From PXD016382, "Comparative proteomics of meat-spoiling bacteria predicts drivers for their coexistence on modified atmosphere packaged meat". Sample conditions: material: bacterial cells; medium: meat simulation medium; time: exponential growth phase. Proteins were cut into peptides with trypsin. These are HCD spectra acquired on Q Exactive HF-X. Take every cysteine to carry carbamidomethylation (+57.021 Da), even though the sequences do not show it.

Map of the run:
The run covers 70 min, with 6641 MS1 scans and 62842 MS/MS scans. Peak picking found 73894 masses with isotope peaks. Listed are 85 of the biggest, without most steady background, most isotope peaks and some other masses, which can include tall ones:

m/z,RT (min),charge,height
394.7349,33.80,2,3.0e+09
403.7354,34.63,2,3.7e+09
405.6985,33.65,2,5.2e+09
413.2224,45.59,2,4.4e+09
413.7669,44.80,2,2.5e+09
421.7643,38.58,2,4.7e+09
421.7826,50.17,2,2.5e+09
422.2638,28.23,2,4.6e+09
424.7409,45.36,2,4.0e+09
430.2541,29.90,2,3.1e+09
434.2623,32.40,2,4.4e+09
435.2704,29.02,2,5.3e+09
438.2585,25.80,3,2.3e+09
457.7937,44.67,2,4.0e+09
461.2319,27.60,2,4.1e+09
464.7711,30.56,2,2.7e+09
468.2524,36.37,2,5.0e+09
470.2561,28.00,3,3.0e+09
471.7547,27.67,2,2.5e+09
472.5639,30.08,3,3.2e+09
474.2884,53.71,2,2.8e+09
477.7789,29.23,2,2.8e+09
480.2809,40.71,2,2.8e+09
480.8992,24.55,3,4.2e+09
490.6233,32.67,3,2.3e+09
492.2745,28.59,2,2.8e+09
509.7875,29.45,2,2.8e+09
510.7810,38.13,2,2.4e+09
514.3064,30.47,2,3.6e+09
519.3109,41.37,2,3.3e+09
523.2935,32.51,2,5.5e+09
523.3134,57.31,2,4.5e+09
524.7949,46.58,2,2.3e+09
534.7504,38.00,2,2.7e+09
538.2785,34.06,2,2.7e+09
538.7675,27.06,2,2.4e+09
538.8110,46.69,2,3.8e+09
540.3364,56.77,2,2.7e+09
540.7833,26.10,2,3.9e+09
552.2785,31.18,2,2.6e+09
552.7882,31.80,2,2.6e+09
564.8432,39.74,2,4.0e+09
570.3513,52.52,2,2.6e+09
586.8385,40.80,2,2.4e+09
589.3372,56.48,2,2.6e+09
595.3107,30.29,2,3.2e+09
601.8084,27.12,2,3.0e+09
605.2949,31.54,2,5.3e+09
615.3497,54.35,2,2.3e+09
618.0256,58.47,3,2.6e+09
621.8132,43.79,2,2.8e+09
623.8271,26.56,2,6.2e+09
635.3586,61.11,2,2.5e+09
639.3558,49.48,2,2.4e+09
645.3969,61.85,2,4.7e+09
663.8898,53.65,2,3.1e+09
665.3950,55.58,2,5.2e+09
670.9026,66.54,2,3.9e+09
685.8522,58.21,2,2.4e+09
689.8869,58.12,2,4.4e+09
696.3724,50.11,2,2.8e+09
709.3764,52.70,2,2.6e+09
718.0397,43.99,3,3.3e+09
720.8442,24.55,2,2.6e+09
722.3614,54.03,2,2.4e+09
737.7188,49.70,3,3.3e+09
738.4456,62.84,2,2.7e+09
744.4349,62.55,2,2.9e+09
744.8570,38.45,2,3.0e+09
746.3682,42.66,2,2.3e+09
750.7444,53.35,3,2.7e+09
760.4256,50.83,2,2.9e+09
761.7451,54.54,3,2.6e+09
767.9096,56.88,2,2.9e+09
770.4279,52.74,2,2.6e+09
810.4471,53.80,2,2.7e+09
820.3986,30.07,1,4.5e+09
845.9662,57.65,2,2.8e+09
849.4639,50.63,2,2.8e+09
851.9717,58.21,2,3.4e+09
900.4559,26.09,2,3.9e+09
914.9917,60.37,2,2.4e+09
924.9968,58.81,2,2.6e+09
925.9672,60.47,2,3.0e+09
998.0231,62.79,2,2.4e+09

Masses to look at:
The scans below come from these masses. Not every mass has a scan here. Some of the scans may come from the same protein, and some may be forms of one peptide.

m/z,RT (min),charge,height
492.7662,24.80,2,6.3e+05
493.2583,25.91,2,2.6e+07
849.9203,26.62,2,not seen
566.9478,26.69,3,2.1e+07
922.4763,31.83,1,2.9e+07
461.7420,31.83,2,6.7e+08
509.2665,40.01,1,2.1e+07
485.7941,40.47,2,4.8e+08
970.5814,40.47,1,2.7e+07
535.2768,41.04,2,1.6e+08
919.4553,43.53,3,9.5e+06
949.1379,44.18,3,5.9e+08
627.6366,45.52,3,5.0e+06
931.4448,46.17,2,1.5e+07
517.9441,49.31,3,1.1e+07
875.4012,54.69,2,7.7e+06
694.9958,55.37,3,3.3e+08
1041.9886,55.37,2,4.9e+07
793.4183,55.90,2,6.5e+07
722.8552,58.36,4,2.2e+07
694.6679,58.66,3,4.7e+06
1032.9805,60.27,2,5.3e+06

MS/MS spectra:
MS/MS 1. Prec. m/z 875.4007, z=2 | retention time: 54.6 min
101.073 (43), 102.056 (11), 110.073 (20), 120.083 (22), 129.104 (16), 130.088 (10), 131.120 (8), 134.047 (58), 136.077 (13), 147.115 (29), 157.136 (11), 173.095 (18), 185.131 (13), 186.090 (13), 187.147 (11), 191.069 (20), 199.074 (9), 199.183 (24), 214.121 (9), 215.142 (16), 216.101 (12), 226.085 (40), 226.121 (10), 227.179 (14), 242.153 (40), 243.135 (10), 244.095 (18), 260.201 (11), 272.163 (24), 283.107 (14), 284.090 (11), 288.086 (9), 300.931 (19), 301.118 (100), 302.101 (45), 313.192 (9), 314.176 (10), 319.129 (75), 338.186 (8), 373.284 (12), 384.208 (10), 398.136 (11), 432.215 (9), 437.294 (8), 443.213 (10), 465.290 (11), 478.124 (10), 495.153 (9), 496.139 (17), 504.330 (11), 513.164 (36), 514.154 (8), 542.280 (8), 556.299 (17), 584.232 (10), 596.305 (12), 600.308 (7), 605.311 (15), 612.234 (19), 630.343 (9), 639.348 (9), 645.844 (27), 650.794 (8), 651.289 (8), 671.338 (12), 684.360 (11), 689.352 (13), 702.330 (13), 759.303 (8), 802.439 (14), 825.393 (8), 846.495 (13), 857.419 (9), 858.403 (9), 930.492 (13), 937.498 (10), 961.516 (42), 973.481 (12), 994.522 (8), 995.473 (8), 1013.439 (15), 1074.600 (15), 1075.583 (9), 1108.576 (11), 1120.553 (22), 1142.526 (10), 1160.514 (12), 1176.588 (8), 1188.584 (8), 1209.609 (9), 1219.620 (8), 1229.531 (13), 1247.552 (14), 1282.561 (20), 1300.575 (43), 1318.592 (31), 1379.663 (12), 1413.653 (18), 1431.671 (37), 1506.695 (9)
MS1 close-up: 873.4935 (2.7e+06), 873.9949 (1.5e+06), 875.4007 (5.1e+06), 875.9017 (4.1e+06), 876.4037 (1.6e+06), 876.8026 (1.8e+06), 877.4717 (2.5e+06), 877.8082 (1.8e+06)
Peak labels: 301.118 b3 | 319.129 y3 | 134.047 y1 | 302.101 y3-NH3 | 101.073 Imm-Q | 1300.575 b12-H2O | 242.153 IQ internal | 226.085 b2-H2O | 1431.671 b13 | 513.164 b5-H2O | 1318.592 b12 | 272.163 SAI internal | 1120.553 y10 | 120.083 Imm-F | 110.073 Imm-H | 191.069 y2 | 612.234 b6-H2O | 1413.653 b13-H2O | 244.095 b2 | 1013.439 b9 | 283.107 b3-H2O | 1247.552 b11 | 186.090 QG internal | 185.131 AI internal | 1229.531 b11-H2O | 1160.514 b10 | 973.481 y9 | 216.101 a2 | 398.136 b4-H2O | 284.090 b3-NH3 | 102.056 a1 | 157.136 AI-CO internal | 384.208 FVH internal | 443.213 HFSA internal | 288.086 GDD internal | 1506.695 y14 | 313.192 AIQ internal | 432.215 y4 | 1219.620 y11 | 759.303 b7-H2O | 514.154 b5-NH3 | 651.289 b12-NH3^2 | 650.794 b12-H2O^2
Proposed sequence: ENGDDVFVHFSAIQGD
Match confidence: very strong, 99%
Next best: n/a

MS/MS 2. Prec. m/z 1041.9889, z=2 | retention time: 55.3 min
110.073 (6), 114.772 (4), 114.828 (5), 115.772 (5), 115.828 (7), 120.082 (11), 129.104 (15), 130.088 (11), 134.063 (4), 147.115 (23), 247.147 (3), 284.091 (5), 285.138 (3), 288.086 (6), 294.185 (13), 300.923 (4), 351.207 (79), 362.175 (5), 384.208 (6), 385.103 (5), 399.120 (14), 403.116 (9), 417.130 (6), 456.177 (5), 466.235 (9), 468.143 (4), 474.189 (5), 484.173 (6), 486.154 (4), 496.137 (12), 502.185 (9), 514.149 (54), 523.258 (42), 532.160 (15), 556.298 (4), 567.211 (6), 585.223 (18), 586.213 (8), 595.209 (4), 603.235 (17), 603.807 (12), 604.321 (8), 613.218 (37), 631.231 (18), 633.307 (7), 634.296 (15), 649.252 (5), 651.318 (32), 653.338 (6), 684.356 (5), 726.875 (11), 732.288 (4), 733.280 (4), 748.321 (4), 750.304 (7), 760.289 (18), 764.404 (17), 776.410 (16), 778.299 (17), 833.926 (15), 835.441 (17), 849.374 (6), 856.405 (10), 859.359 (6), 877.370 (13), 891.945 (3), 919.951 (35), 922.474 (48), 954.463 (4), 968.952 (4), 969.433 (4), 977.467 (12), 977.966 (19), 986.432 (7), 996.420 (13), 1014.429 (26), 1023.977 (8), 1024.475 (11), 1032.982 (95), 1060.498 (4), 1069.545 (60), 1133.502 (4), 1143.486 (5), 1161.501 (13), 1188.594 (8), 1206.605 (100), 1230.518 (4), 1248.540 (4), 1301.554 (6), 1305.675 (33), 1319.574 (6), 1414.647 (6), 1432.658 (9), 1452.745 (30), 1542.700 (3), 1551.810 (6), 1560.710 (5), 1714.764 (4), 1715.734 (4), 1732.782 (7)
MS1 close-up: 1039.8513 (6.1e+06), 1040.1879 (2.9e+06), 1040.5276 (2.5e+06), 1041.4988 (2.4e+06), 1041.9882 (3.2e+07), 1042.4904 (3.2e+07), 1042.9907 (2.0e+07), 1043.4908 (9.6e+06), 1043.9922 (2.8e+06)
Peak labels: 1206.605 y11 | 1032.982 p-H2O^2 | 351.207 y3 | 1069.545 y10 | 514.149 b5-H2O | 922.474 y9 | 523.258 y5 | 613.218 b6-H2O | 919.951 y17^2 | 1305.675 y12 | 651.318 y6 | 1452.745 y13 | 1014.429 b9 | 147.115 y1 | 977.966 y18^2 iso1 | 760.289 b7-H2O | 631.231 b6 | 778.299 b7 | 603.235 a6 | 764.404 y7 | 835.441 y8 | 776.410 y14^2 | 532.160 b5 | 129.104 y1-H2O | 634.296 y6-NH3 | 833.926 y15^2 | 399.120 b4-H2O | 1161.501 b10 | 996.420 b9-H2O | 877.370 b8 | 294.185 y2 | 977.467 y18^2 | 603.807 y11^2 | 726.875 y13^2 | 130.088 y1-NH3 | 120.082 Imm-F | 1432.658 b13 | 403.116 N[Deamidated]GDD internal | 466.235 y4 | 1188.594 y11-H2O | 633.307 y6-H2O | 986.432 a9 | 750.304 a7 | 417.130 b4 | 110.073 Imm-H | 859.359 b8-H2O | 1414.647 b13-H2O | 1301.554 b12-H2O | 1319.574 b12 | 849.374 a8 | 288.086 N[Deamidated]GD internal | 1551.810 y14 | 653.338 y12^2 | 384.208 FVH internal | 1560.710 b14 | 284.091 b3-H2O | 1143.486 b10-H2O | 362.175 DVF internal | 1248.540 b11 | 1230.518 b11-H2O | 968.952 y18-NH3^2 | 1714.764 b16-H2O | 1133.502 a10 | 1715.734 b16-NH3 | 285.138 HF internal | 1542.700 b14-H2O | 247.147 VF internal
Proposed sequence: EN[Deamidated]GDDVFVHFSAIQGDGFK
Match confidence: very strong, 99%
Next best: n/a

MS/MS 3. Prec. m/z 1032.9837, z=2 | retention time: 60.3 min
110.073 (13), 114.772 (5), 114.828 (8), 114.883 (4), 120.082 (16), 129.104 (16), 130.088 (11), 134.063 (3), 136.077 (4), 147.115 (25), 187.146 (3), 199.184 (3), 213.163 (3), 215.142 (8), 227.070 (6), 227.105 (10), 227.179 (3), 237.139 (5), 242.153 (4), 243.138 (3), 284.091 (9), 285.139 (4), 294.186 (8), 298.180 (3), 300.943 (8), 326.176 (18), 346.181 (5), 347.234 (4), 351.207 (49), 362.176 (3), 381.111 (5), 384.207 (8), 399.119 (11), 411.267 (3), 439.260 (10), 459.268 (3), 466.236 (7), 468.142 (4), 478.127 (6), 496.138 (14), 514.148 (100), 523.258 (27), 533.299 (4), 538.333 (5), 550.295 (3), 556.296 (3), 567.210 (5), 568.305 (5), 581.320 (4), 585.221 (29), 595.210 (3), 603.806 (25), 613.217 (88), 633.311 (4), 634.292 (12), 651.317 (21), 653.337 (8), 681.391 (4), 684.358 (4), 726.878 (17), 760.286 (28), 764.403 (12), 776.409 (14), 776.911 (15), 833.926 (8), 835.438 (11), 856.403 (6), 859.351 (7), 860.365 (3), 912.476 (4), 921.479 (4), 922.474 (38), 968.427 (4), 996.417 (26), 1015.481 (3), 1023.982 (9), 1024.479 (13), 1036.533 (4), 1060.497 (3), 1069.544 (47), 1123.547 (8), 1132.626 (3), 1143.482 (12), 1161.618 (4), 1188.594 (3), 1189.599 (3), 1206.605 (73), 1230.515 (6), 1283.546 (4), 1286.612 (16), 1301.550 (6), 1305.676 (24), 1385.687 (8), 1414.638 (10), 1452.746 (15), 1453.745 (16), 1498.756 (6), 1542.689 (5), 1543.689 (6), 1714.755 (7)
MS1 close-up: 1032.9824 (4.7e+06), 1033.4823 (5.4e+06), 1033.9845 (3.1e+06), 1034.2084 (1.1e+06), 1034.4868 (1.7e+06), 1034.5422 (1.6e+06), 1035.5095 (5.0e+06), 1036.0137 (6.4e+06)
Compared with scan 2, the neutral mass is about 18.01 Da lighter. Shared peaks include that scan's y11, y11^2, y12, y12^2, y13, y13^2, y14^2 and y15^2. Moved by the same mass: scan 2's b4 to 399.119, b5 to 514.148, b6 to 613.217, b7 to 760.286, b8 to 859.351.
Peak labels: 514.148 b5 | 613.217 b6 | 1206.605 y11 | 351.207 y3 | 1069.544 y10 | 922.474 y9 | 585.221 a6 | 760.286 b7 | 523.258 y5 | 996.417 b9 | 147.115 y1 | 603.806 y11^2 | 1305.676 y12 | 651.317 y6 | 726.878 y13^2 | 129.104 y1-H2O | 120.082 Imm-F | 1453.745 y13 iso1 | 1452.746 y13 | 776.911 y14^2 iso1 | 776.409 y14^2 | 496.138 b5-H2O | 1024.479 p-H2O^2 iso1 | 110.073 Imm-H | 764.403 y7 | 1143.482 b10 | 634.292 y6-NH3 | 399.119 b4 | 835.438 y8 | 130.088 y1-NH3 | 1414.638 b13 | 284.091 b3 | 1023.982 p-H2O^2 | 833.926 y15^2 | 294.186 y2 | 384.207 FVH internal | 653.337 y12^2 | 859.351 b8 | 1714.755 b16 | 466.236 y4 | 1301.550 b12 | 227.070 b2 | 1230.515 b11 | 381.111 b4-H2O | 237.139 VH internal | 1283.546 b12-H2O | 633.311 y6-H2O | 285.139 HF internal | 242.153 IQ internal | 968.427 a9 | 1189.599 y11-H2O iso1 | 362.176 DVF internal | 595.210 b6-H2O | 1188.594 y11-H2O
Proposed sequence: EN[Ammonia-loss]GDDVFVHFSAIQGDGFK
Match confidence: moderate, 70%
Next best: n/a

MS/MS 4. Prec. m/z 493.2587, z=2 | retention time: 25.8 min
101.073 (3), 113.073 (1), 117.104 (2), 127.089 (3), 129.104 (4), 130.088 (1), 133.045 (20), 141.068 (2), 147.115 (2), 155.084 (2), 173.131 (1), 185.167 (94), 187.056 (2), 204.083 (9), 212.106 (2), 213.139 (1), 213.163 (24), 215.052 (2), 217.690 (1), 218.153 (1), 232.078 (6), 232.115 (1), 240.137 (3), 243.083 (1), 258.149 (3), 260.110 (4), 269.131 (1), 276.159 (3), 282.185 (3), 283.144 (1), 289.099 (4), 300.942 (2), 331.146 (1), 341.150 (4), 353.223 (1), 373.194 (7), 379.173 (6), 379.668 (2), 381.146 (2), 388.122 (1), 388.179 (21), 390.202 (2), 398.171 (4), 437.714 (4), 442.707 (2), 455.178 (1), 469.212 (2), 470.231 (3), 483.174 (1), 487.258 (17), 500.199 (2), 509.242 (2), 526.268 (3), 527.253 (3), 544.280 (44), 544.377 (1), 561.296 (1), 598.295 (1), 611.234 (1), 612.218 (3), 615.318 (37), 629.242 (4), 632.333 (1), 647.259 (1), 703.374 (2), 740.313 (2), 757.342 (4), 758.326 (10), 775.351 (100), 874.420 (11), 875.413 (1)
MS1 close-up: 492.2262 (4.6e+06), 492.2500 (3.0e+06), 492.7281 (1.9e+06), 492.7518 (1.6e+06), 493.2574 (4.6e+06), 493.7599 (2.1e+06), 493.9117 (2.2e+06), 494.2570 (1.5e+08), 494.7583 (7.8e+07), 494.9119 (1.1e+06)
Peak labels: 101.073 Imm-Q | 127.089 a2 | 155.084 b2 | 703.374 y7 | 561.296 y5 | 632.333 y6 | 218.153 y2 | 283.144 b3
Proposed sequence: GPQAAN[Deamidated]VEKA
Match confidence: weak, 55%
Next best: n/a

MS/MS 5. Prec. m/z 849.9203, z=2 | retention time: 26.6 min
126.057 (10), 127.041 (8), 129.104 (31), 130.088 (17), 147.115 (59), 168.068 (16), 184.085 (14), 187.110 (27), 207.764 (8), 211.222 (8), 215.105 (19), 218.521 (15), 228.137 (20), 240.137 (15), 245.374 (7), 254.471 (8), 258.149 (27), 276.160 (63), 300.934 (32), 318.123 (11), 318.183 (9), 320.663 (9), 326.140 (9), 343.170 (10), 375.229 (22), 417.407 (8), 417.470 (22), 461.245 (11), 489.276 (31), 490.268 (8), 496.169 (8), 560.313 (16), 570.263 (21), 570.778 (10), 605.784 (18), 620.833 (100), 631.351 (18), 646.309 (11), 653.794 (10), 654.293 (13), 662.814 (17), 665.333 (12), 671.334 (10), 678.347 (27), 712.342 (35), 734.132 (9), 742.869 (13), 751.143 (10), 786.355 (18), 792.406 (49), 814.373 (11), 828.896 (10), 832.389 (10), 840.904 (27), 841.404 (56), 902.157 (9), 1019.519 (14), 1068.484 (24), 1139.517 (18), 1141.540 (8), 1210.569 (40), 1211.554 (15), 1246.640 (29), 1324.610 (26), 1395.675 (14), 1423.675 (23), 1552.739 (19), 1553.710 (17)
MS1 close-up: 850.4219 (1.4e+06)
Peak labels: 620.833 y12^2 | 276.160 y2 | 147.115 y1 | 841.404 p-NH3^2 | 792.406 y15^2 | 1210.569 b12 | 712.342 b14^2 | 129.104 y1-H2O | 489.276 y4 | 258.149 y2-H2O | 840.904 p-H2O^2 | 187.110 a2 | 678.347 y13^2 | 1324.610 b13 | 1068.484 b10 | 1423.675 b14 | 375.229 y3 | 570.263 b11^2 | 215.105 b2 | 1139.517 b11 | 605.784 b12^2 | 786.355 b7 | 631.351 y6 | 662.814 b13^2 | 130.088 y1-NH3 | 560.313 y5 | 1395.675 a14 | 742.869 y14^2 | 654.293 b13-NH3^2 | 653.794 b13-H2O^2 | 326.140 b3-H2O
Proposed sequence: DVEDGNRGPQAANVEK
Match confidence: very strong, 99%
Next best: n/a

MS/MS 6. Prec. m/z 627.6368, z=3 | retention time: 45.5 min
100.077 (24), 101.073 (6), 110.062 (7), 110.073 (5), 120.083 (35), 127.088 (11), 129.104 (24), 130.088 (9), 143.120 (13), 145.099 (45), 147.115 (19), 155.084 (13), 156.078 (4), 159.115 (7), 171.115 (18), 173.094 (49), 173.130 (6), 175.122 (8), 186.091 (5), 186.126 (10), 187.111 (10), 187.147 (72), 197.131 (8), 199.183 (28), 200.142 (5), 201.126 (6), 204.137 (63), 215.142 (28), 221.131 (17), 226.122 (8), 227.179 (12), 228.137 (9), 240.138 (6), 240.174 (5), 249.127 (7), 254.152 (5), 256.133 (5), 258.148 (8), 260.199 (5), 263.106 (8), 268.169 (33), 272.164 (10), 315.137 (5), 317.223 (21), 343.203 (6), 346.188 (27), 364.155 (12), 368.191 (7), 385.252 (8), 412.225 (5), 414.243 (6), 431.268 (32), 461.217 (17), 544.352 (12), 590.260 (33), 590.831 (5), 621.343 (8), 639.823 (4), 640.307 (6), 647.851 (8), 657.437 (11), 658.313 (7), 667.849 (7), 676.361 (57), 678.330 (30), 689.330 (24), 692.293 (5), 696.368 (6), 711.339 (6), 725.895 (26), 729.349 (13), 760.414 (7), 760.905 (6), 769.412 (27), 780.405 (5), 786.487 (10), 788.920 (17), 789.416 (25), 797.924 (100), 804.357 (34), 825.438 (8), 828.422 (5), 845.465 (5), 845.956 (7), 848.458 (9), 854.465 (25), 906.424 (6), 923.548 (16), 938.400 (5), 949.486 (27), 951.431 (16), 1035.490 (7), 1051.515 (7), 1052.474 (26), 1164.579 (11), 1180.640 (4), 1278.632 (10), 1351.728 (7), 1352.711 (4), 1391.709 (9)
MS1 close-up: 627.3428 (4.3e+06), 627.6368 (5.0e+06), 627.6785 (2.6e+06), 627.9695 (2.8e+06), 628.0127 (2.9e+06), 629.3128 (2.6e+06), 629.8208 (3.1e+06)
Peak labels: 187.147 a2 | 120.083 Imm-F | 804.357 y7 | 590.260 y5 | 215.142 b2 | 346.188 y3 | 1052.474 y9 | 689.330 y6 | 461.217 y4 | 951.431 y8 | 729.349 b7 | 364.155 TFD internal | 272.164 AVT internal | 175.122 y1 | 197.131 b2-H2O | 658.313 b6 | 101.073 Imm-Q | 711.339 b7-H2O | 640.307 b6-H2O | 254.152 AVT-H2O internal | 315.137 EGQ internal | 828.422 b8
Proposed sequence: TLEEGQAVTFDVEDGNR at M+1
Match confidence: very strong, 99%
Next best: n/a

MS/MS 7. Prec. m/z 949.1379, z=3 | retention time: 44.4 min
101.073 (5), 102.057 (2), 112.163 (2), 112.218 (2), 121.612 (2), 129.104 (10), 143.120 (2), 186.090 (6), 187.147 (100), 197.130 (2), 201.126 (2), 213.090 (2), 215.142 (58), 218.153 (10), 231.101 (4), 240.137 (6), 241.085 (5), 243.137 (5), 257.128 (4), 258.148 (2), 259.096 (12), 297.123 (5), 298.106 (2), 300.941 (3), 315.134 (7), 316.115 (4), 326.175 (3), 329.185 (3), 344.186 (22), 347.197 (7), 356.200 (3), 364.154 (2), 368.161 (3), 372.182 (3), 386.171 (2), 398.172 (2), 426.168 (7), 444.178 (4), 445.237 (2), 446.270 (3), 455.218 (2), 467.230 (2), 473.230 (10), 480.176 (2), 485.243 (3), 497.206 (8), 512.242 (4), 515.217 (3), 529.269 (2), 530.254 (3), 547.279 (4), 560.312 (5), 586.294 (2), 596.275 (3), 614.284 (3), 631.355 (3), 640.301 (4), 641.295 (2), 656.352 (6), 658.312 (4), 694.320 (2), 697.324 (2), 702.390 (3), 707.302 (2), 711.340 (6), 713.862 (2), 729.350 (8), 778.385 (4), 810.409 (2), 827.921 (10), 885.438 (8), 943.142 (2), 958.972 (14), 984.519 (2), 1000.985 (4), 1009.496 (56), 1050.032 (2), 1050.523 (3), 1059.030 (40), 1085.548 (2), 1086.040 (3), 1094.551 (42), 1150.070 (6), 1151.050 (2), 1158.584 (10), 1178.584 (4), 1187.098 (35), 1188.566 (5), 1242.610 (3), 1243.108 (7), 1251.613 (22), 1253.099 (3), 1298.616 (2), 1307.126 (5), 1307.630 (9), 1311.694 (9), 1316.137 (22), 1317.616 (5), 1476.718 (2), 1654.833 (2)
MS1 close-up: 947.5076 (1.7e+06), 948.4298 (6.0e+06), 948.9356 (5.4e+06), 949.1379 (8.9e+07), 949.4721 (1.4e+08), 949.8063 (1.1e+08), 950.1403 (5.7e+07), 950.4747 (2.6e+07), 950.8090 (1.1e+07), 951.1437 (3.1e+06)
Peak labels: 187.147 a2 | 215.142 b2 | 1009.496 y19^2 | 1094.551 y21^2 | 1059.030 y20^2 | 1187.098 y23^2 | 1316.137 y25^2 | 344.186 b3 | 1251.613 y24^2 | 958.972 y18^2 | 259.096 EE internal | 218.153 y2 | 473.230 b4 | 1158.584 y22^2 | 827.921 y16^2 | 1311.694 y13 | 1307.630 y25-NH3^2 | 885.438 y17^2 | 729.350 b7 | 1243.108 y24-NH3^2 | 315.134 EGQ internal | 347.197 y3 | 711.340 b7-H2O | 656.352 y13^2 | 186.090 GQ internal | 1150.070 y22-NH3^2 | 240.137 EK-H2O internal | 241.085 EE-H2O internal | 101.073 Imm-Q | 297.123 EGQ-H2O internal | 243.137 LE internal | 560.312 y5 | 1307.126 y25-H2O^2 | 640.301 b6-H2O | 1178.584 y23-NH3^2 | 658.312 b6 | 231.101 EE-CO internal | 257.128 GQA internal | 1000.985 y19-NH3^2 | 778.385 y15^2 | 512.242 b5-H2O | 316.115 EEG internal | 444.178 EEGQ internal | 1242.610 y24-H2O^2 | 326.175 b3-H2O | 1050.523 y20-NH3^2 | 530.254 b5 | 446.270 y4 | 631.355 y6 | 702.390 y7 | 329.185 y3-H2O | 1086.040 y21-NH3^2 | 356.200 GQAV internal | 372.182 LEE internal | 102.057 Imm-E | 455.218 b4-H2O | 713.862 y14^2 | 364.154 TFD internal | 810.409 b8-H2O | 984.519 y10 | 1654.833 y16 | 386.171 EGQA internal | 445.237 a4 | 201.126 y2-NH3 | 943.142 p-H2O^3 | 197.130 b2-H2O | 298.106 EEG-H2O internal | 1085.548 y21-H2O^2 | 258.148 EK internal | 1050.032 y20-H2O^2
Proposed sequence: TLEEGQAVTFDVEDGNRGPQAANVEKA
Match confidence: very strong, 99%
Next best: n/a

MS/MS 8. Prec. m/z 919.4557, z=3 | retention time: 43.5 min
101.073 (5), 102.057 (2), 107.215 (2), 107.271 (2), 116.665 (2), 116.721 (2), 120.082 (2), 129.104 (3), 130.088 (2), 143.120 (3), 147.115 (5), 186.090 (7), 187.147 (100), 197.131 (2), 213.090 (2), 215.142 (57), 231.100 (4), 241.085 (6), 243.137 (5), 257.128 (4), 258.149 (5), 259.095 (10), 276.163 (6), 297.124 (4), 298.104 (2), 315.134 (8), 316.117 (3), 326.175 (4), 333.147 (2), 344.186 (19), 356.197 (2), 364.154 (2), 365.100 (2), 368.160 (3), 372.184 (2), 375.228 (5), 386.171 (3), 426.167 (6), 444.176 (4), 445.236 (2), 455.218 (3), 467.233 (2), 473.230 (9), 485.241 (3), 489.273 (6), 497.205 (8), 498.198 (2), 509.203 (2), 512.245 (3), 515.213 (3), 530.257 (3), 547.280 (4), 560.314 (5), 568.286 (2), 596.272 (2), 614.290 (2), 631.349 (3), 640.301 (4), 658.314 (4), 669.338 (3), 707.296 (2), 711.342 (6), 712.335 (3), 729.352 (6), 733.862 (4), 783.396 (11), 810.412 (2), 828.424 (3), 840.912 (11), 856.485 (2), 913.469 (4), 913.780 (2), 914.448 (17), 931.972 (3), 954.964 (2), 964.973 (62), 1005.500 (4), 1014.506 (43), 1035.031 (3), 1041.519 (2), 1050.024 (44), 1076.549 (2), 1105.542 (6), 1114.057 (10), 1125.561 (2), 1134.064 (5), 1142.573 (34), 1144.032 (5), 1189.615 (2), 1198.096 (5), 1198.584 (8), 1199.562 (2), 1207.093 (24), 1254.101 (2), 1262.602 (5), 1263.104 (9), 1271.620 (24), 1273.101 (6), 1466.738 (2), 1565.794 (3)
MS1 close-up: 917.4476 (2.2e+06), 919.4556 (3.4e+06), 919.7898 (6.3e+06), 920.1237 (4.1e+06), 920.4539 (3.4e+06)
Against scan 7, the neutral mass is about 89.05 Da lighter. Recurring here: scan 7's b2, b3, b4, b5, b6 and b7. Shifted by that mass, divided by the ion's charge: scan 7's y14^2 to 669.338 (y13^2 here), y15^2 to 733.862 (y14^2 here), y16 to 1565.794 (y15 here), y16^2 to 783.396 (y15^2 here), y17^2 to 840.912 (y16^2 here).
Peak labels: 187.147 a2 | 964.973 y18^2 | 215.142 b2 | 1050.024 y20^2 | 1014.506 y19^2 | 1142.573 y22^2 | 1207.093 y23^2 | 1271.620 y24^2 | 344.186 b3 | 914.448 y17^2 | 783.396 y15^2 | 840.912 y16^2 | 259.095 EE internal | 1114.057 y21^2 | 1263.104 y24-NH3^2 | 473.230 b4 | 315.134 EGQ internal | 1198.584 y23-NH3^2 | 186.090 GQ internal | 729.352 b7 | 489.273 y4 | 711.342 b7-H2O | 1105.542 y21-NH3^2 | 241.085 EE-H2O internal | 147.115 y1 | 243.137 LE internal | 258.149 y2-H2O | 1262.602 y24-H2O^2 | 101.073 Imm-Q | 375.228 y3 | 560.314 y5 | 1134.064 y22-NH3^2 | 326.175 b3-H2O | 733.862 y14^2 | 257.128 GQA internal | 231.100 EE-CO internal | 658.314 b6 | 297.124 EGQ-H2O internal | 640.301 b6-H2O | 1005.500 y19-H2O^2 | 444.176 EEGQ internal | 828.424 b8 | 512.245 b5-H2O | 316.117 EEG internal | 129.104 y1-H2O | 631.349 y6 | 530.257 b5 | 455.218 b4-H2O | 669.338 y13^2 | 386.171 EGQA internal | 1565.794 y15 | 197.131 b2-H2O | 913.780 p-NH3^3 | 356.197 GQAV internal | 1041.519 y20-NH3^2 | 372.184 LEE internal | 102.057 Imm-E | 120.082 Imm-F | 364.154 TFD internal | 445.236 a4 | 130.088 y1-NH3 | 1076.549 b10 | 810.412 b8-H2O
Proposed sequence: TLEEGQAVTFDVED[Dehydrated]GNRGPQAANVEK
Match confidence: moderate, 75%
Next best: n/a

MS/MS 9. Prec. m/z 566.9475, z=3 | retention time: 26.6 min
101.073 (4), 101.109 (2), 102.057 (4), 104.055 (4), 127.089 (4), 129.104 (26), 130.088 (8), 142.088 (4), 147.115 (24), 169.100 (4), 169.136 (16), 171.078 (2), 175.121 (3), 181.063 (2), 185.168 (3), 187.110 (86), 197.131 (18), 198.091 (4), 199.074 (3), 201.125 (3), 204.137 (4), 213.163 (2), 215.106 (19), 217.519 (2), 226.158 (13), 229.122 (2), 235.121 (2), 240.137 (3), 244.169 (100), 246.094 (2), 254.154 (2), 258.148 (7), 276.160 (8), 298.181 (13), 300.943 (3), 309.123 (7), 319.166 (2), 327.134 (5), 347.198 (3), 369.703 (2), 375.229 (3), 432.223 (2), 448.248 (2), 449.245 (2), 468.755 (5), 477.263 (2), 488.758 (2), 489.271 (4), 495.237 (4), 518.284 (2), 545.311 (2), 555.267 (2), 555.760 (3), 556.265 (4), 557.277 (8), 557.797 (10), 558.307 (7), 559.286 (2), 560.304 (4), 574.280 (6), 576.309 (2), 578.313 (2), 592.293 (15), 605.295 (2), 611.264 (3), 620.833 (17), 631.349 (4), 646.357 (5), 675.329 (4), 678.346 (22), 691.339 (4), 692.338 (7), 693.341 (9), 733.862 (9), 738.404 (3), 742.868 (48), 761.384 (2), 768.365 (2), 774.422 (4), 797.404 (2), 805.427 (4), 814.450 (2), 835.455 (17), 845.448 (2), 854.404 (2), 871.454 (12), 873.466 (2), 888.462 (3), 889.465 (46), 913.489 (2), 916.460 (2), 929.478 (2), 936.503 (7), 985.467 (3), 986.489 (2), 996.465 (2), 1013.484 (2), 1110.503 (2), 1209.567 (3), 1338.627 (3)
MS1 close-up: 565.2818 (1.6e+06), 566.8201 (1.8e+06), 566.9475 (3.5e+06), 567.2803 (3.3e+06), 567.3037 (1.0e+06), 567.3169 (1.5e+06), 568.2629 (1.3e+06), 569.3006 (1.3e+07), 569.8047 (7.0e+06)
The same neutral mass as scan 5, at another charge and at about the same time. Shared peaks include scan 5's y1, y2, y3, y4, y6, y12^2, y13^2 and y14^2.
Peak labels: 187.110 a2 | 742.868 y14^2 | 129.104 y1-H2O | 147.115 y1 | 678.346 y13^2 | 215.106 b2 | 620.833 y12^2 | 733.862 y14-H2O^2 | 130.088 y1-NH3 | 276.160 y2 | 258.148 y2-H2O | 101.073 Imm-Q | 489.271 y4 | 631.349 y6 | 102.057 Imm-E | 375.229 y3 | 101.109 Imm-K | 913.489 y9
Proposed sequence: DVEDGNRGPQAANVEK
Match confidence: very strong, 99%
Next best: n/a

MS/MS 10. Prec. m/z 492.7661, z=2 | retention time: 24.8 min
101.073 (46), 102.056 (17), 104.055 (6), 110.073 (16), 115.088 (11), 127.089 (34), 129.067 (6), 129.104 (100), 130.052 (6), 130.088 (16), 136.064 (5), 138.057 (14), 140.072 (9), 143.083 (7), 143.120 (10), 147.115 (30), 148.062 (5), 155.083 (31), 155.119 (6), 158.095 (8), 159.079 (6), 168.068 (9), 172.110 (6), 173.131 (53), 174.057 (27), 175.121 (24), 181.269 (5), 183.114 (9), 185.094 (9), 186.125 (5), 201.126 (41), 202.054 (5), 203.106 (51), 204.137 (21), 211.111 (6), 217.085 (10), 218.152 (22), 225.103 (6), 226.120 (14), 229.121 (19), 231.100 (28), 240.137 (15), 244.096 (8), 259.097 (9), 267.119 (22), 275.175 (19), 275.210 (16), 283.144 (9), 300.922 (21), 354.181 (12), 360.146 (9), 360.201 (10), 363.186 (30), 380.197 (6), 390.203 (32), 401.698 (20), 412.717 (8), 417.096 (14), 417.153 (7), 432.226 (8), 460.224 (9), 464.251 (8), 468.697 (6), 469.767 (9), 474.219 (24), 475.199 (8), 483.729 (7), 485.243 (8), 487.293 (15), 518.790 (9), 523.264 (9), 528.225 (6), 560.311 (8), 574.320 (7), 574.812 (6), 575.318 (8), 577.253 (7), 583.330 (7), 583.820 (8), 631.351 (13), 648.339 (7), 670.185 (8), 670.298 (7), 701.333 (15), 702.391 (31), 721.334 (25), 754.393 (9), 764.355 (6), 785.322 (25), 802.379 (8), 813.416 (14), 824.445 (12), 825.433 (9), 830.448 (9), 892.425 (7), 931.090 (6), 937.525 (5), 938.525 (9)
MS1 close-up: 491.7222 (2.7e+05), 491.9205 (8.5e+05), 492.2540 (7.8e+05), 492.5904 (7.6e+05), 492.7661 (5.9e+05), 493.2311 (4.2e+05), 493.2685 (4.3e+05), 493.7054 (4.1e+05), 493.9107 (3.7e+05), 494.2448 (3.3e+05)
Against scan 7, the neutral mass is about 1860.87 Da lighter. The peaks in common include that scan's y2, y5, y6 and y7.
Peak labels: 101.073 Imm-Q | 201.126 y2-NH3 | 127.089 a2 | 702.391 y7 | 155.083 b2 | 218.152 y2 | 102.056 Imm-E | 813.416 y8-NH3 | 631.351 y6 | 354.181 b4 | 283.144 b3 | 830.448 y8 | 560.311 y5 | 464.251 y9^2
Proposed sequence: GPQAANVEKA
Match confidence: very strong, 99%
Next best: n/a

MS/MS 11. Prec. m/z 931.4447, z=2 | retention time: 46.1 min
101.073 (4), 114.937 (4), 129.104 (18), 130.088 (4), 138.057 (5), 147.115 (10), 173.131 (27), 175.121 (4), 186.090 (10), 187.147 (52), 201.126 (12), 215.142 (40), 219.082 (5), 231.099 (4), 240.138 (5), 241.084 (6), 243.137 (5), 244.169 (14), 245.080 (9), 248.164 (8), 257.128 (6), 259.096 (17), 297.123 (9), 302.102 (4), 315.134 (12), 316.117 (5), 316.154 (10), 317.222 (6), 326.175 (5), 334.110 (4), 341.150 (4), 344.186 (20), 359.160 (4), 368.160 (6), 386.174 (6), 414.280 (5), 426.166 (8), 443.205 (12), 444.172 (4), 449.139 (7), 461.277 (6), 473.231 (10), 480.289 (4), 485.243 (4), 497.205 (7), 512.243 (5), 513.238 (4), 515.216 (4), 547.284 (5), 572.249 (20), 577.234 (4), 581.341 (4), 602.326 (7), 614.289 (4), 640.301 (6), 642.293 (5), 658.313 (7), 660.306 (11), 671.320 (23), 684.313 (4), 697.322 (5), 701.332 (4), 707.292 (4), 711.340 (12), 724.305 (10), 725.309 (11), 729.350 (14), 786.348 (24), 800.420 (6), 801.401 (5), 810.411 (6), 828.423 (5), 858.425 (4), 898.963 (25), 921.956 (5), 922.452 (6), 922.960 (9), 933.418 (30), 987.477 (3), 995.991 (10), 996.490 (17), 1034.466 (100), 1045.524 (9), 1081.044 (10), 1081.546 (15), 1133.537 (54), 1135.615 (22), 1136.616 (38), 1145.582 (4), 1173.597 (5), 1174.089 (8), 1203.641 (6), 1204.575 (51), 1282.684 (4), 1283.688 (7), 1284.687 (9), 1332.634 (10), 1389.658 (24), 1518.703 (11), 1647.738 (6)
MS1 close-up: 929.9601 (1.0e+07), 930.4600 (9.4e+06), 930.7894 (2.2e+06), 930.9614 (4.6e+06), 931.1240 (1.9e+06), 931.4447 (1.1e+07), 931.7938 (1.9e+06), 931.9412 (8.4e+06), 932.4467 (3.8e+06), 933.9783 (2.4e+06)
Compared with scan 7, the neutral mass is about 983.52 Da lighter. Recurring here: scan 7's b2, b3, b4, b6 and b7. Moved by the same mass: scan 7's y16 to 671.320 (y6 here).
Peak labels: 1034.466 y9 | 1133.537 y10 | 187.147 a2 | 1204.575 y11 | 215.142 b2 | 933.418 y8 | 173.131 VT-CO internal | 786.348 y7 | 1389.658 y13 | 671.320 y6 | 572.249 y5 | 344.186 b3 | 259.096 EE internal | 729.350 b7 | 315.134 EGQ internal | 711.340 b7-H2O | 443.205 y4 | 201.126 VT internal | 1518.703 y14 | 473.231 b4 | 1332.634 y12 | 186.090 GQ internal | 297.123 EGQ-H2O internal | 658.313 b6 | 640.301 b6-H2O | 800.420 a8 | 386.174 EGQA internal | 241.084 EE-H2O internal | 1647.738 y15 | 257.128 GQA internal | 810.411 b8-H2O | 828.423 b8 | 512.243 b5-H2O | 243.137 LE internal | 316.117 EEG internal | 326.175 b3-H2O | 101.073 Imm-Q | 175.121 y1 | 231.099 EE-CO internal
Proposed sequence: TLEEGQAVTFDVED[Dehydrated]GNR
Match confidence: strong, 85%
Next best: n/a

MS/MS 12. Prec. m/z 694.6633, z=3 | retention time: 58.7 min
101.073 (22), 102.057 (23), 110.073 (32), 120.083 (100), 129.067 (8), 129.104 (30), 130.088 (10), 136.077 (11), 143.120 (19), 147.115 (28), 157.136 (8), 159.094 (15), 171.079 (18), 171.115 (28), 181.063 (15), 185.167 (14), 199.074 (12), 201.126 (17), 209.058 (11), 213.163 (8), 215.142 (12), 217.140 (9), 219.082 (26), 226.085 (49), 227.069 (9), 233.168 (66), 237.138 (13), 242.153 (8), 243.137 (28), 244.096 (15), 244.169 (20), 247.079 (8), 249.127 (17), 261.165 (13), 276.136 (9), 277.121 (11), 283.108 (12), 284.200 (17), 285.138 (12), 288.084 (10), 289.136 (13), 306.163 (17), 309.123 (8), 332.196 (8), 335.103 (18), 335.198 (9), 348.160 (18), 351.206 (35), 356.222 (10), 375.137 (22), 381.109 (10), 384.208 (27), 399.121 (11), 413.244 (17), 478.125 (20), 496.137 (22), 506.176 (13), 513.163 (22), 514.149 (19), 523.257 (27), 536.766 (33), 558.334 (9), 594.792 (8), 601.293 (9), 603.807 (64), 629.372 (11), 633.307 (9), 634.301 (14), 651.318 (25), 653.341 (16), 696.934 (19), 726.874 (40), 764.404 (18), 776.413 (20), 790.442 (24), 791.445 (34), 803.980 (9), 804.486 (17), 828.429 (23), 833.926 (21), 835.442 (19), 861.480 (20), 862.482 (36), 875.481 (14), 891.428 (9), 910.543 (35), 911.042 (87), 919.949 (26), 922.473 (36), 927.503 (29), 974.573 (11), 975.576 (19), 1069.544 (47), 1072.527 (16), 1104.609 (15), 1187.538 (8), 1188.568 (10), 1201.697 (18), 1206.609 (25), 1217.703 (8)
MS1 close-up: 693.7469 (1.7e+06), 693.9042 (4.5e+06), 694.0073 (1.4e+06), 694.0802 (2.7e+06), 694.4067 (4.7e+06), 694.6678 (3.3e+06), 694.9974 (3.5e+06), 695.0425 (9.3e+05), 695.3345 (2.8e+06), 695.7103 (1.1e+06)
Compared with scan 2, the neutral mass is about 1.00 Da lighter. Shared peaks include that scan's y10, y11, y11^2, y12^2, y13^2, y14^2, y15^2 and y17^2.
Peak labels: 120.083 Imm-F | 603.807 y11^2 | 226.085 b2-H2O | 1069.544 y10 | 726.874 y13^2 | 922.473 y9 | 351.206 y3 | 110.073 Imm-H | 129.104 y1-H2O | 147.115 y1 | 523.257 y5 | 384.208 FVH internal | 919.949 y17^2 | 651.318 y6 | 1206.609 y11 | 102.057 a1 | 101.073 Imm-Q | 513.163 b5-H2O | 833.926 y15^2 | 776.413 y14^2 | 835.442 y8 | 514.149 b5-NH3 | 764.404 y7 | 653.341 y12^2 | 244.096 b2 | 283.108 b3-H2O | 399.121 b4-NH3 | 130.088 y1-NH3 | 288.084 GDD internal | 227.069 b2-NH3 | 633.307 y6-H2O
Proposed sequence: ENGDDVFVHFSAIQGDGFK
Match confidence: strong, 90%
Next best: n/a
Likely co-fragmented peptide: AVLELAGVADITSK [z=2] - 171.115 b2 | 284.200 b3 | 335.198 y3 | 413.244 b4 | 790.442 y8 | 861.480 y9

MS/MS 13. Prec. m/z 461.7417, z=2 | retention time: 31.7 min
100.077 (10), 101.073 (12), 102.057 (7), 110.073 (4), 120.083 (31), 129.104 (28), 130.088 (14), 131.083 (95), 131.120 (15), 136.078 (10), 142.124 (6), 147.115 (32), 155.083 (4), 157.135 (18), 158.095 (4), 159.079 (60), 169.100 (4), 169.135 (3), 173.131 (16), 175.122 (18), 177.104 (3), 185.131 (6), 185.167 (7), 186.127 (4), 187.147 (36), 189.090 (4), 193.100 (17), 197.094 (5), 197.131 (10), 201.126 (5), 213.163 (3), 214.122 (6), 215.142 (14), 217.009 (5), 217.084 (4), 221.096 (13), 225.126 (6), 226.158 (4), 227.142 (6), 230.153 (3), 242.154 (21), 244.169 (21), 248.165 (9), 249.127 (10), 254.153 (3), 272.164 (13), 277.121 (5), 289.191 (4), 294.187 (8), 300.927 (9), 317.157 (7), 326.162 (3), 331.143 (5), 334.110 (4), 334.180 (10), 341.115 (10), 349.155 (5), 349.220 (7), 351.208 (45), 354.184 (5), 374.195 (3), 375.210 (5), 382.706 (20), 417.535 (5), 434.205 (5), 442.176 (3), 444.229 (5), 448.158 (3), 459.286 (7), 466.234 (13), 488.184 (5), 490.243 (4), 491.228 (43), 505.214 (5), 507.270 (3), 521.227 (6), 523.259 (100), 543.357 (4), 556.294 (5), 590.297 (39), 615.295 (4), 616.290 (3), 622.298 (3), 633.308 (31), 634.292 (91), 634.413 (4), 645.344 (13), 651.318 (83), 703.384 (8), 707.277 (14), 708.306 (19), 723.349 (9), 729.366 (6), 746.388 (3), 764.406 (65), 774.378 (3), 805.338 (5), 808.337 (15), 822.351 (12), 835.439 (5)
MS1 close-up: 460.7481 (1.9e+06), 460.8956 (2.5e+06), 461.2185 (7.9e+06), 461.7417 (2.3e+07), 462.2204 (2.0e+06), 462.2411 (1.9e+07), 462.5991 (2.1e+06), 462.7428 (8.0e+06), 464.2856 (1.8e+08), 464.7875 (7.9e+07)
Relative to scan 12, the neutral mass is about 1159.50 Da lighter. The peaks in common include that scan's y1, y3, y5, y6, y7 and y8.
Peak labels: 523.259 y5 | 131.083 a2 | 634.292 y6-NH3 | 651.318 y6 | 764.406 y7 | 159.079 b2 | 351.208 y3 | 147.115 y1 | 120.083 Imm-F | 633.308 y6-H2O | 129.104 y1-H2O | 244.169 a3 | 242.154 IQ internal | 382.706 y7^2 | 157.135 AI-CO internal | 130.088 y1-NH3 | 272.164 b3 | 466.234 y4 | 101.073 Imm-Q | 334.180 y3-NH3 | 294.187 y2 | 317.157 y6-H2O^2 | 185.131 AI internal | 835.439 y8 | 254.153 b3-H2O | 326.162 y6^2 | 746.388 y7-H2O | 374.195 y7-NH3^2
Proposed sequence: SAIQGDGFK
Match confidence: very strong, 99%
Next best: n/a

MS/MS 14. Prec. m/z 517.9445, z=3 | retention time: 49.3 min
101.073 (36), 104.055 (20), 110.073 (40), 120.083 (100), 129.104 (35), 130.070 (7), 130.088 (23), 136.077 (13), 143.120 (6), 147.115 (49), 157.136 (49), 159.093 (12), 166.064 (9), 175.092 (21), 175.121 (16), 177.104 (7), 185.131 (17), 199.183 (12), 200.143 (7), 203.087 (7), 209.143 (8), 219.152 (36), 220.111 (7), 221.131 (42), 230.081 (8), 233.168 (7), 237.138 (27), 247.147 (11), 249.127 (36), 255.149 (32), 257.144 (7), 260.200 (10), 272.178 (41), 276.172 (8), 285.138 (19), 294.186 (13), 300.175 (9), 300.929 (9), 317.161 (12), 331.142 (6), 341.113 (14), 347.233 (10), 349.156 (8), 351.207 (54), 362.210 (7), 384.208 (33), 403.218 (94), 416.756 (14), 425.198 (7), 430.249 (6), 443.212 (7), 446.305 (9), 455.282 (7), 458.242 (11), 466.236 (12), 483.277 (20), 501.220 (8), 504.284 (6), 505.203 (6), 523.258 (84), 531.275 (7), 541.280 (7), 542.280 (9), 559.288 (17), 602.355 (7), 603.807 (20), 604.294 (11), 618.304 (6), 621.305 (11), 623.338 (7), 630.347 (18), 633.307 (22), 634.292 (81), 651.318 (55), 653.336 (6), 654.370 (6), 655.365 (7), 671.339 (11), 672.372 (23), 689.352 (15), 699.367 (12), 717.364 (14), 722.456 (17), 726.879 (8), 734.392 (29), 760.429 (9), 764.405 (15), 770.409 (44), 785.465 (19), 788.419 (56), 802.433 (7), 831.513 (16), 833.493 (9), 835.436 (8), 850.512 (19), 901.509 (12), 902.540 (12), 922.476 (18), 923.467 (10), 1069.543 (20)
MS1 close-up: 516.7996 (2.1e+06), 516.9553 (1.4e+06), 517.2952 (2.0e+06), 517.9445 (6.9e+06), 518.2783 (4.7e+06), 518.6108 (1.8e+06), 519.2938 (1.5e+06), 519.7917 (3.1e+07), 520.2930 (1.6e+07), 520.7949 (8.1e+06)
Compared with scan 12, this peptide measures about 530.16 Da lighter. Recurring here: scan 12's y6, y7, y8, y9, y10, y11^2, y12^2 and y13^2.
Peak labels: 120.083 Imm-F | 523.258 y5 | 634.292 y6-NH3 | 788.419 b7 | 651.318 y6 | 351.207 y3 | 157.136 AI-CO internal | 147.115 y1 | 770.409 b7-H2O | 110.073 Imm-H | 219.152 a2 | 101.073 Imm-Q | 129.104 y1-H2O | 384.208 FVH internal | 237.138 VH internal | 130.088 y1-NH3 | 633.307 y6-H2O | 1069.543 y10 | 603.807 y11^2 | 483.277 b4 | 285.138 HF internal | 922.476 y9 | 630.347 b5 | 185.131 AI internal | 764.405 y7 | 294.186 y2 | 317.161 y6-H2O^2 | 699.367 b6-H2O | 466.236 y4 | 901.509 b8 | 247.147 b2 | 621.305 b12-NH3^2 | 760.429 a7 | 209.143 VH-CO internal | 726.879 y13^2 | 835.436 y8 | 276.172 y2-H2O | 230.081 GDG internal | 602.355 a5 | 531.275 FVHF internal | 455.282 a4 | 257.144 HF-CO internal | 443.212 HFSA internal | 653.336 y12^2
Proposed sequence: VFVHFSAIQGDGFK
Match confidence: very strong, 99%
Next best: n/a

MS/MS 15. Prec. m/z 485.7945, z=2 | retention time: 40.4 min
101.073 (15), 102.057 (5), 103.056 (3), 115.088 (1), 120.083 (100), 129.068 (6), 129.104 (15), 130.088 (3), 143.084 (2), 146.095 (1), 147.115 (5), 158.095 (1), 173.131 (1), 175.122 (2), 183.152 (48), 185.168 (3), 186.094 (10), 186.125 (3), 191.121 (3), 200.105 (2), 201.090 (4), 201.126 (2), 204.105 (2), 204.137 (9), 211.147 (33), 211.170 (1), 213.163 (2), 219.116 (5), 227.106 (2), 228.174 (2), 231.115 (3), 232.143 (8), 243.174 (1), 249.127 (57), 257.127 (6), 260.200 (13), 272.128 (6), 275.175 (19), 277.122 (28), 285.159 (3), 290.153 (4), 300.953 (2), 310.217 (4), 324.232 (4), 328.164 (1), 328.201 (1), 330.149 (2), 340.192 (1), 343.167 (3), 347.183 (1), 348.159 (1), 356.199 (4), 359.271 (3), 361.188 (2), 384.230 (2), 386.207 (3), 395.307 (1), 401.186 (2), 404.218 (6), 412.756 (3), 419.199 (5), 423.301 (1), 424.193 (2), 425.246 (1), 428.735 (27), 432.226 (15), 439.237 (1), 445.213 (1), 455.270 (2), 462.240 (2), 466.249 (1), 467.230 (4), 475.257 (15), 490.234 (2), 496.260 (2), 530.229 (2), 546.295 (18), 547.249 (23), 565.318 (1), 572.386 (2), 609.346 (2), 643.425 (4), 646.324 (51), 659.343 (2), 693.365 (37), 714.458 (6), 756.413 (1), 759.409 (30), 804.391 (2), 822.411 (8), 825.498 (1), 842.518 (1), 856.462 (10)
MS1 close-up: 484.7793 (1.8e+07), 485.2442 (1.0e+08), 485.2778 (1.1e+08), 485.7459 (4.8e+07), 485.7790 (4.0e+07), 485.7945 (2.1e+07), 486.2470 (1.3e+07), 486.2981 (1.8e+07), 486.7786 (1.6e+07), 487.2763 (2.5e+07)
Peak labels: 693.365 b8-H2O | 101.073 a2 | 260.200 y2 | 129.068 b2 | 714.458 y7 | 257.127 b3 | 643.425 y6 | 359.271 y3 | 572.386 y5 | 243.174 y2-NH3 | 825.498 y8-NH3 | 842.518 y8 | 328.164 b4
Proposed sequence: GAQAANVVKL
Match confidence: strong, 90%
Next best: n/a
Likely co-fragmented peptide: FEFAAEAGK [z=2] - 147.115 y1 | 204.137 y2 | 275.175 y3 | 277.122 b2 | 404.218 y4 | 424.193 b3 | 475.257 y5 | 546.295 y6 | 822.411 y8

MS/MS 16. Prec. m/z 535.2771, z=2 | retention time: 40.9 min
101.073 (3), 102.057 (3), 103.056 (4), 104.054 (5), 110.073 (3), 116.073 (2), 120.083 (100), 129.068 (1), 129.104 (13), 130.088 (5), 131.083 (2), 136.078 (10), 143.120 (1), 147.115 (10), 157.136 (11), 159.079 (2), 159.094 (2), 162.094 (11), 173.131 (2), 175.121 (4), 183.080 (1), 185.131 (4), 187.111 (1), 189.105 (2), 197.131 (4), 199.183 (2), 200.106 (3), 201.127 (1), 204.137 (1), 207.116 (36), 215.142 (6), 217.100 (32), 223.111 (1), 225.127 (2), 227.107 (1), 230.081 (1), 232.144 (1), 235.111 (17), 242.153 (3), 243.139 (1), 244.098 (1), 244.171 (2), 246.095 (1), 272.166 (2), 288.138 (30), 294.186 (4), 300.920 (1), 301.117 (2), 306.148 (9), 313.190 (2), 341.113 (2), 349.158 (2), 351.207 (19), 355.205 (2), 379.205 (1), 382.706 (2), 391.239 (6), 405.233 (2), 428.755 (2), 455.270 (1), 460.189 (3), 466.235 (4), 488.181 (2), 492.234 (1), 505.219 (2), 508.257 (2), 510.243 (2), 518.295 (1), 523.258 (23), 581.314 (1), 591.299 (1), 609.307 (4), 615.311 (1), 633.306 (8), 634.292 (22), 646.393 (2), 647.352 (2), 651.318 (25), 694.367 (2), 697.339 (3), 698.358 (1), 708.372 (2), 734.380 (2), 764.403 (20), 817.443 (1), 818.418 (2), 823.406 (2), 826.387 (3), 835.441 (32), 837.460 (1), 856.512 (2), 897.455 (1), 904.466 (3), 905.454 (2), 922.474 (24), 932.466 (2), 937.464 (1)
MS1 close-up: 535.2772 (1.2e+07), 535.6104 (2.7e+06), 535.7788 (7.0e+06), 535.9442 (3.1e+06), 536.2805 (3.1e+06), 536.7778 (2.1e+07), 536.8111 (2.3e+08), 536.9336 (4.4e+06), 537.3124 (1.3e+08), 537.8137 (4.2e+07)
Relative to scan 13, the neutral mass is about 147.07 Da heavier. Shared peaks include that scan's y2, y3, y4, y5, y6, y7, y7^2 and y8. Shifted by that mass: that scan's b2 to 306.148 (b3 here).
Peak labels: 120.083 Imm-F | 207.116 a2 | 217.100 b2-H2O | 835.441 y8 | 288.138 b3-H2O | 651.318 y6 | 922.474 y9 | 523.258 y5 | 634.292 y6-NH3 | 764.403 y7 | 351.207 y3 | 235.111 b2 | 129.104 y1-H2O | 157.136 AI-CO internal | 147.115 y1 | 306.148 b3 | 633.306 y6-H2O | 130.088 y1-NH3 | 294.186 y2 | 466.235 y4 | 185.131 AI internal | 101.073 Imm-Q | 242.153 IQ internal | 904.466 y9-H2O | 159.079 SA internal | 131.083 SA-CO internal | 382.706 y7^2 | 272.166 SAI internal | 905.454 y9-NH3 | 818.418 y8-NH3 | 313.190 AIQ internal | 301.117 QGD internal | 230.081 GDG internal
Proposed sequence: FSAIQGDGFK
Match confidence: very strong, 99%
Next best: n/a

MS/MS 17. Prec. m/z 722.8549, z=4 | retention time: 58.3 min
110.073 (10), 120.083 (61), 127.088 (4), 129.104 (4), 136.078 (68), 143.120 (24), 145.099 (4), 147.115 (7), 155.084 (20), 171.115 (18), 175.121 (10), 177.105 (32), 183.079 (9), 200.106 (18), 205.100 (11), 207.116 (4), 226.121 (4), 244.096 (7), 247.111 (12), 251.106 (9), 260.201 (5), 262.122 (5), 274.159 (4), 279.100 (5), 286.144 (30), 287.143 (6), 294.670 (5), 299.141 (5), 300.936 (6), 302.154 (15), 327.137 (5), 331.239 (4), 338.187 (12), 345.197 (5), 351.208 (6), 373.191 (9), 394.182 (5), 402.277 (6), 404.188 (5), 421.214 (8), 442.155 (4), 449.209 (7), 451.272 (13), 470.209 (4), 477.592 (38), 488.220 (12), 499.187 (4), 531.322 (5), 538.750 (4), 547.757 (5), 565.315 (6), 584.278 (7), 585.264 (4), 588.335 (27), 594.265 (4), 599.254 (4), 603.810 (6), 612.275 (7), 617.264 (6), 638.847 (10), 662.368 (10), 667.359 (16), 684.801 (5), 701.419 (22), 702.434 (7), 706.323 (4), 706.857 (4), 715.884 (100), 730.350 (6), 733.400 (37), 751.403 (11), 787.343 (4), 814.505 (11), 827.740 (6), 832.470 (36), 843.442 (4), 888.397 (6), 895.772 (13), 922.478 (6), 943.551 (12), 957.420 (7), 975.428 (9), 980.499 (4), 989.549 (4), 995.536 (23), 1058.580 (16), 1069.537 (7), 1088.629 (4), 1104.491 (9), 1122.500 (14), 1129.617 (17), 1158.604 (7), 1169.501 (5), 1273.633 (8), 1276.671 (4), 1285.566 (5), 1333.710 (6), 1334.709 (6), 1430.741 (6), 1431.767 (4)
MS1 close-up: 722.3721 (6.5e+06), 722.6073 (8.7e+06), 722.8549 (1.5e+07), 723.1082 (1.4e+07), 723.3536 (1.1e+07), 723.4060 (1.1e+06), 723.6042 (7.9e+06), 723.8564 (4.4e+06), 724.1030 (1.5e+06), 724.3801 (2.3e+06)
Peak labels: 715.884 y12^2 | 136.078 Imm-Y | 120.083 Imm-F | 477.592 y12^3 | 177.105 GF-CO internal | 588.335 y4 | 701.419 y5 | 155.084 PG internal | 200.106 b2 | 1129.617 y9 | 667.359 y11^2 | 1058.580 y8 | 302.154 PGF internal | 1122.500 b10 | 451.272 y3 | 488.220 b9^2 | 943.551 y7 | 338.187 y2 | 751.403 y13^2 | 205.100 GF internal | 814.505 y6 | 638.847 y10^2 | 110.073 Imm-H | 175.121 y1 | 373.191 APGF internal | 183.079 b2-NH3 | 975.428 b9 | 1104.491 b10-H2O | 957.420 b9-H2O | 565.315 y9^2 | 1334.709 y11 iso1 | 617.264 PGFADE internal | 888.397 b8 | 1333.710 y11 | 684.801 b12-H2O^2 | 294.670 y4^2 | 1285.566 b11 | 127.088 PG-CO internal | 787.343 b7 | 226.121 APG internal
Proposed sequence: AQSFSHETSFYTAPGFADEIIHLYR at M+1
Match confidence: strong, 90%
Next best: n/a
Likely co-fragmented peptide: GLDYYVAMEAALK [z=2] - 147.115 y1 | 171.115 b2 | 260.201 y2 | 286.144 b3 | 331.239 y3 | 402.277 y4 | 449.209 b4 | 531.322 y5 | 612.275 b5 | 662.368 y6 | 733.400 y7 | 832.470 y8 | 995.536 y9 | 1158.604 y10 | 1273.633 y11

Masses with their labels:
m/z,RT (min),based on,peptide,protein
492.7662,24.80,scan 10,GPQAANVEKA,Cold-shock protein (A0AAW9K9G6)
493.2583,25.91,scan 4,GPQAAN[Deamidated]VEKA (uncertain),"Cold-shock protein (A0AAW9K9G6), if the peptide is right"
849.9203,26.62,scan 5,DVEDGNRGPQAANVEK,Cold-shock protein (A0AAW9K9G6)
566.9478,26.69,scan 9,DVEDGNRGPQAANVEK,Cold-shock protein (A0AAW9K9G6)
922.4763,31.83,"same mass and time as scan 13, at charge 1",SAIQGDGFK,Cold-shock protein (A0AAW9K9G6)
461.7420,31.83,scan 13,SAIQGDGFK,Cold-shock protein (A0AAW9K9G6)
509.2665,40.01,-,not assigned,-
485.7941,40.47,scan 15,GAQAANVVKL,a variant or close relative of Cold-shock protein (A0AAW9K9G6)
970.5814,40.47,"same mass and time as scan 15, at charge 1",GAQAANVVKL,a variant or close relative of Cold-shock protein (A0AAW9K9G6)
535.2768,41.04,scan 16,FSAIQGDGFK,Cold-shock protein (A0AAW9K9G6)
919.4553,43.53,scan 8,TLEEGQAVTFDVED[Dehydrated]GNRGPQAANVEK (uncertain),"Cold-shock protein (A0AAW9K9G6), if the peptide is right"
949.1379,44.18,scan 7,TLEEGQAVTFDVEDGNRGPQAANVEKA,Cold-shock protein (A0AAW9K9G6)
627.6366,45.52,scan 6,TLEEGQAVTFDVEDGNR at M+1,Cold-shock protein (A0AAW9K9G6)
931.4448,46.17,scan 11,TLEEGQAVTFDVED[Dehydrated]GNR,Cold-shock protein (A0AAW9K9G6)
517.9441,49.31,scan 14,VFVHFSAIQGDGFK,Cold-shock protein (A0AAW9K9G6)
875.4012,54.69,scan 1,ENGDDVFVHFSAIQGD,Cold-shock protein (A0AAW9K9G6)
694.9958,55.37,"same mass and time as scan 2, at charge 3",EN[Deamidated]GDDVFVHFSAIQGDGFK,Cold-shock protein (A0AAW9K9G6)
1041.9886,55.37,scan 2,EN[Deamidated]GDDVFVHFSAIQGDGFK,Cold-shock protein (A0AAW9K9G6)
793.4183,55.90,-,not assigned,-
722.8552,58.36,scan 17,AQSFSHETSFYTAPGFADEIIHLYR at M+1,NUDIX hydrolase (A0AAW9KAM7)
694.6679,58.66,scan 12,ENGDDVFVHFSAIQGDGFK,Cold-shock protein (A0AAW9K9G6)
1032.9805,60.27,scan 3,EN[Ammonia-loss]GDDVFVHFSAIQGDGFK (uncertain),"Cold-shock protein (A0AAW9K9G6), if the peptide is right"

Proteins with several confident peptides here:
- Scans 1, 2, 5, 6, 7, 9, 10, 11, 12, 13, 14, 15 and 16: 10 peptides of Cold-shock protein (RAK27_16310, A0AAW9K9G6) or of its close relatives. Scans 3, 4 and 8 may belong here too.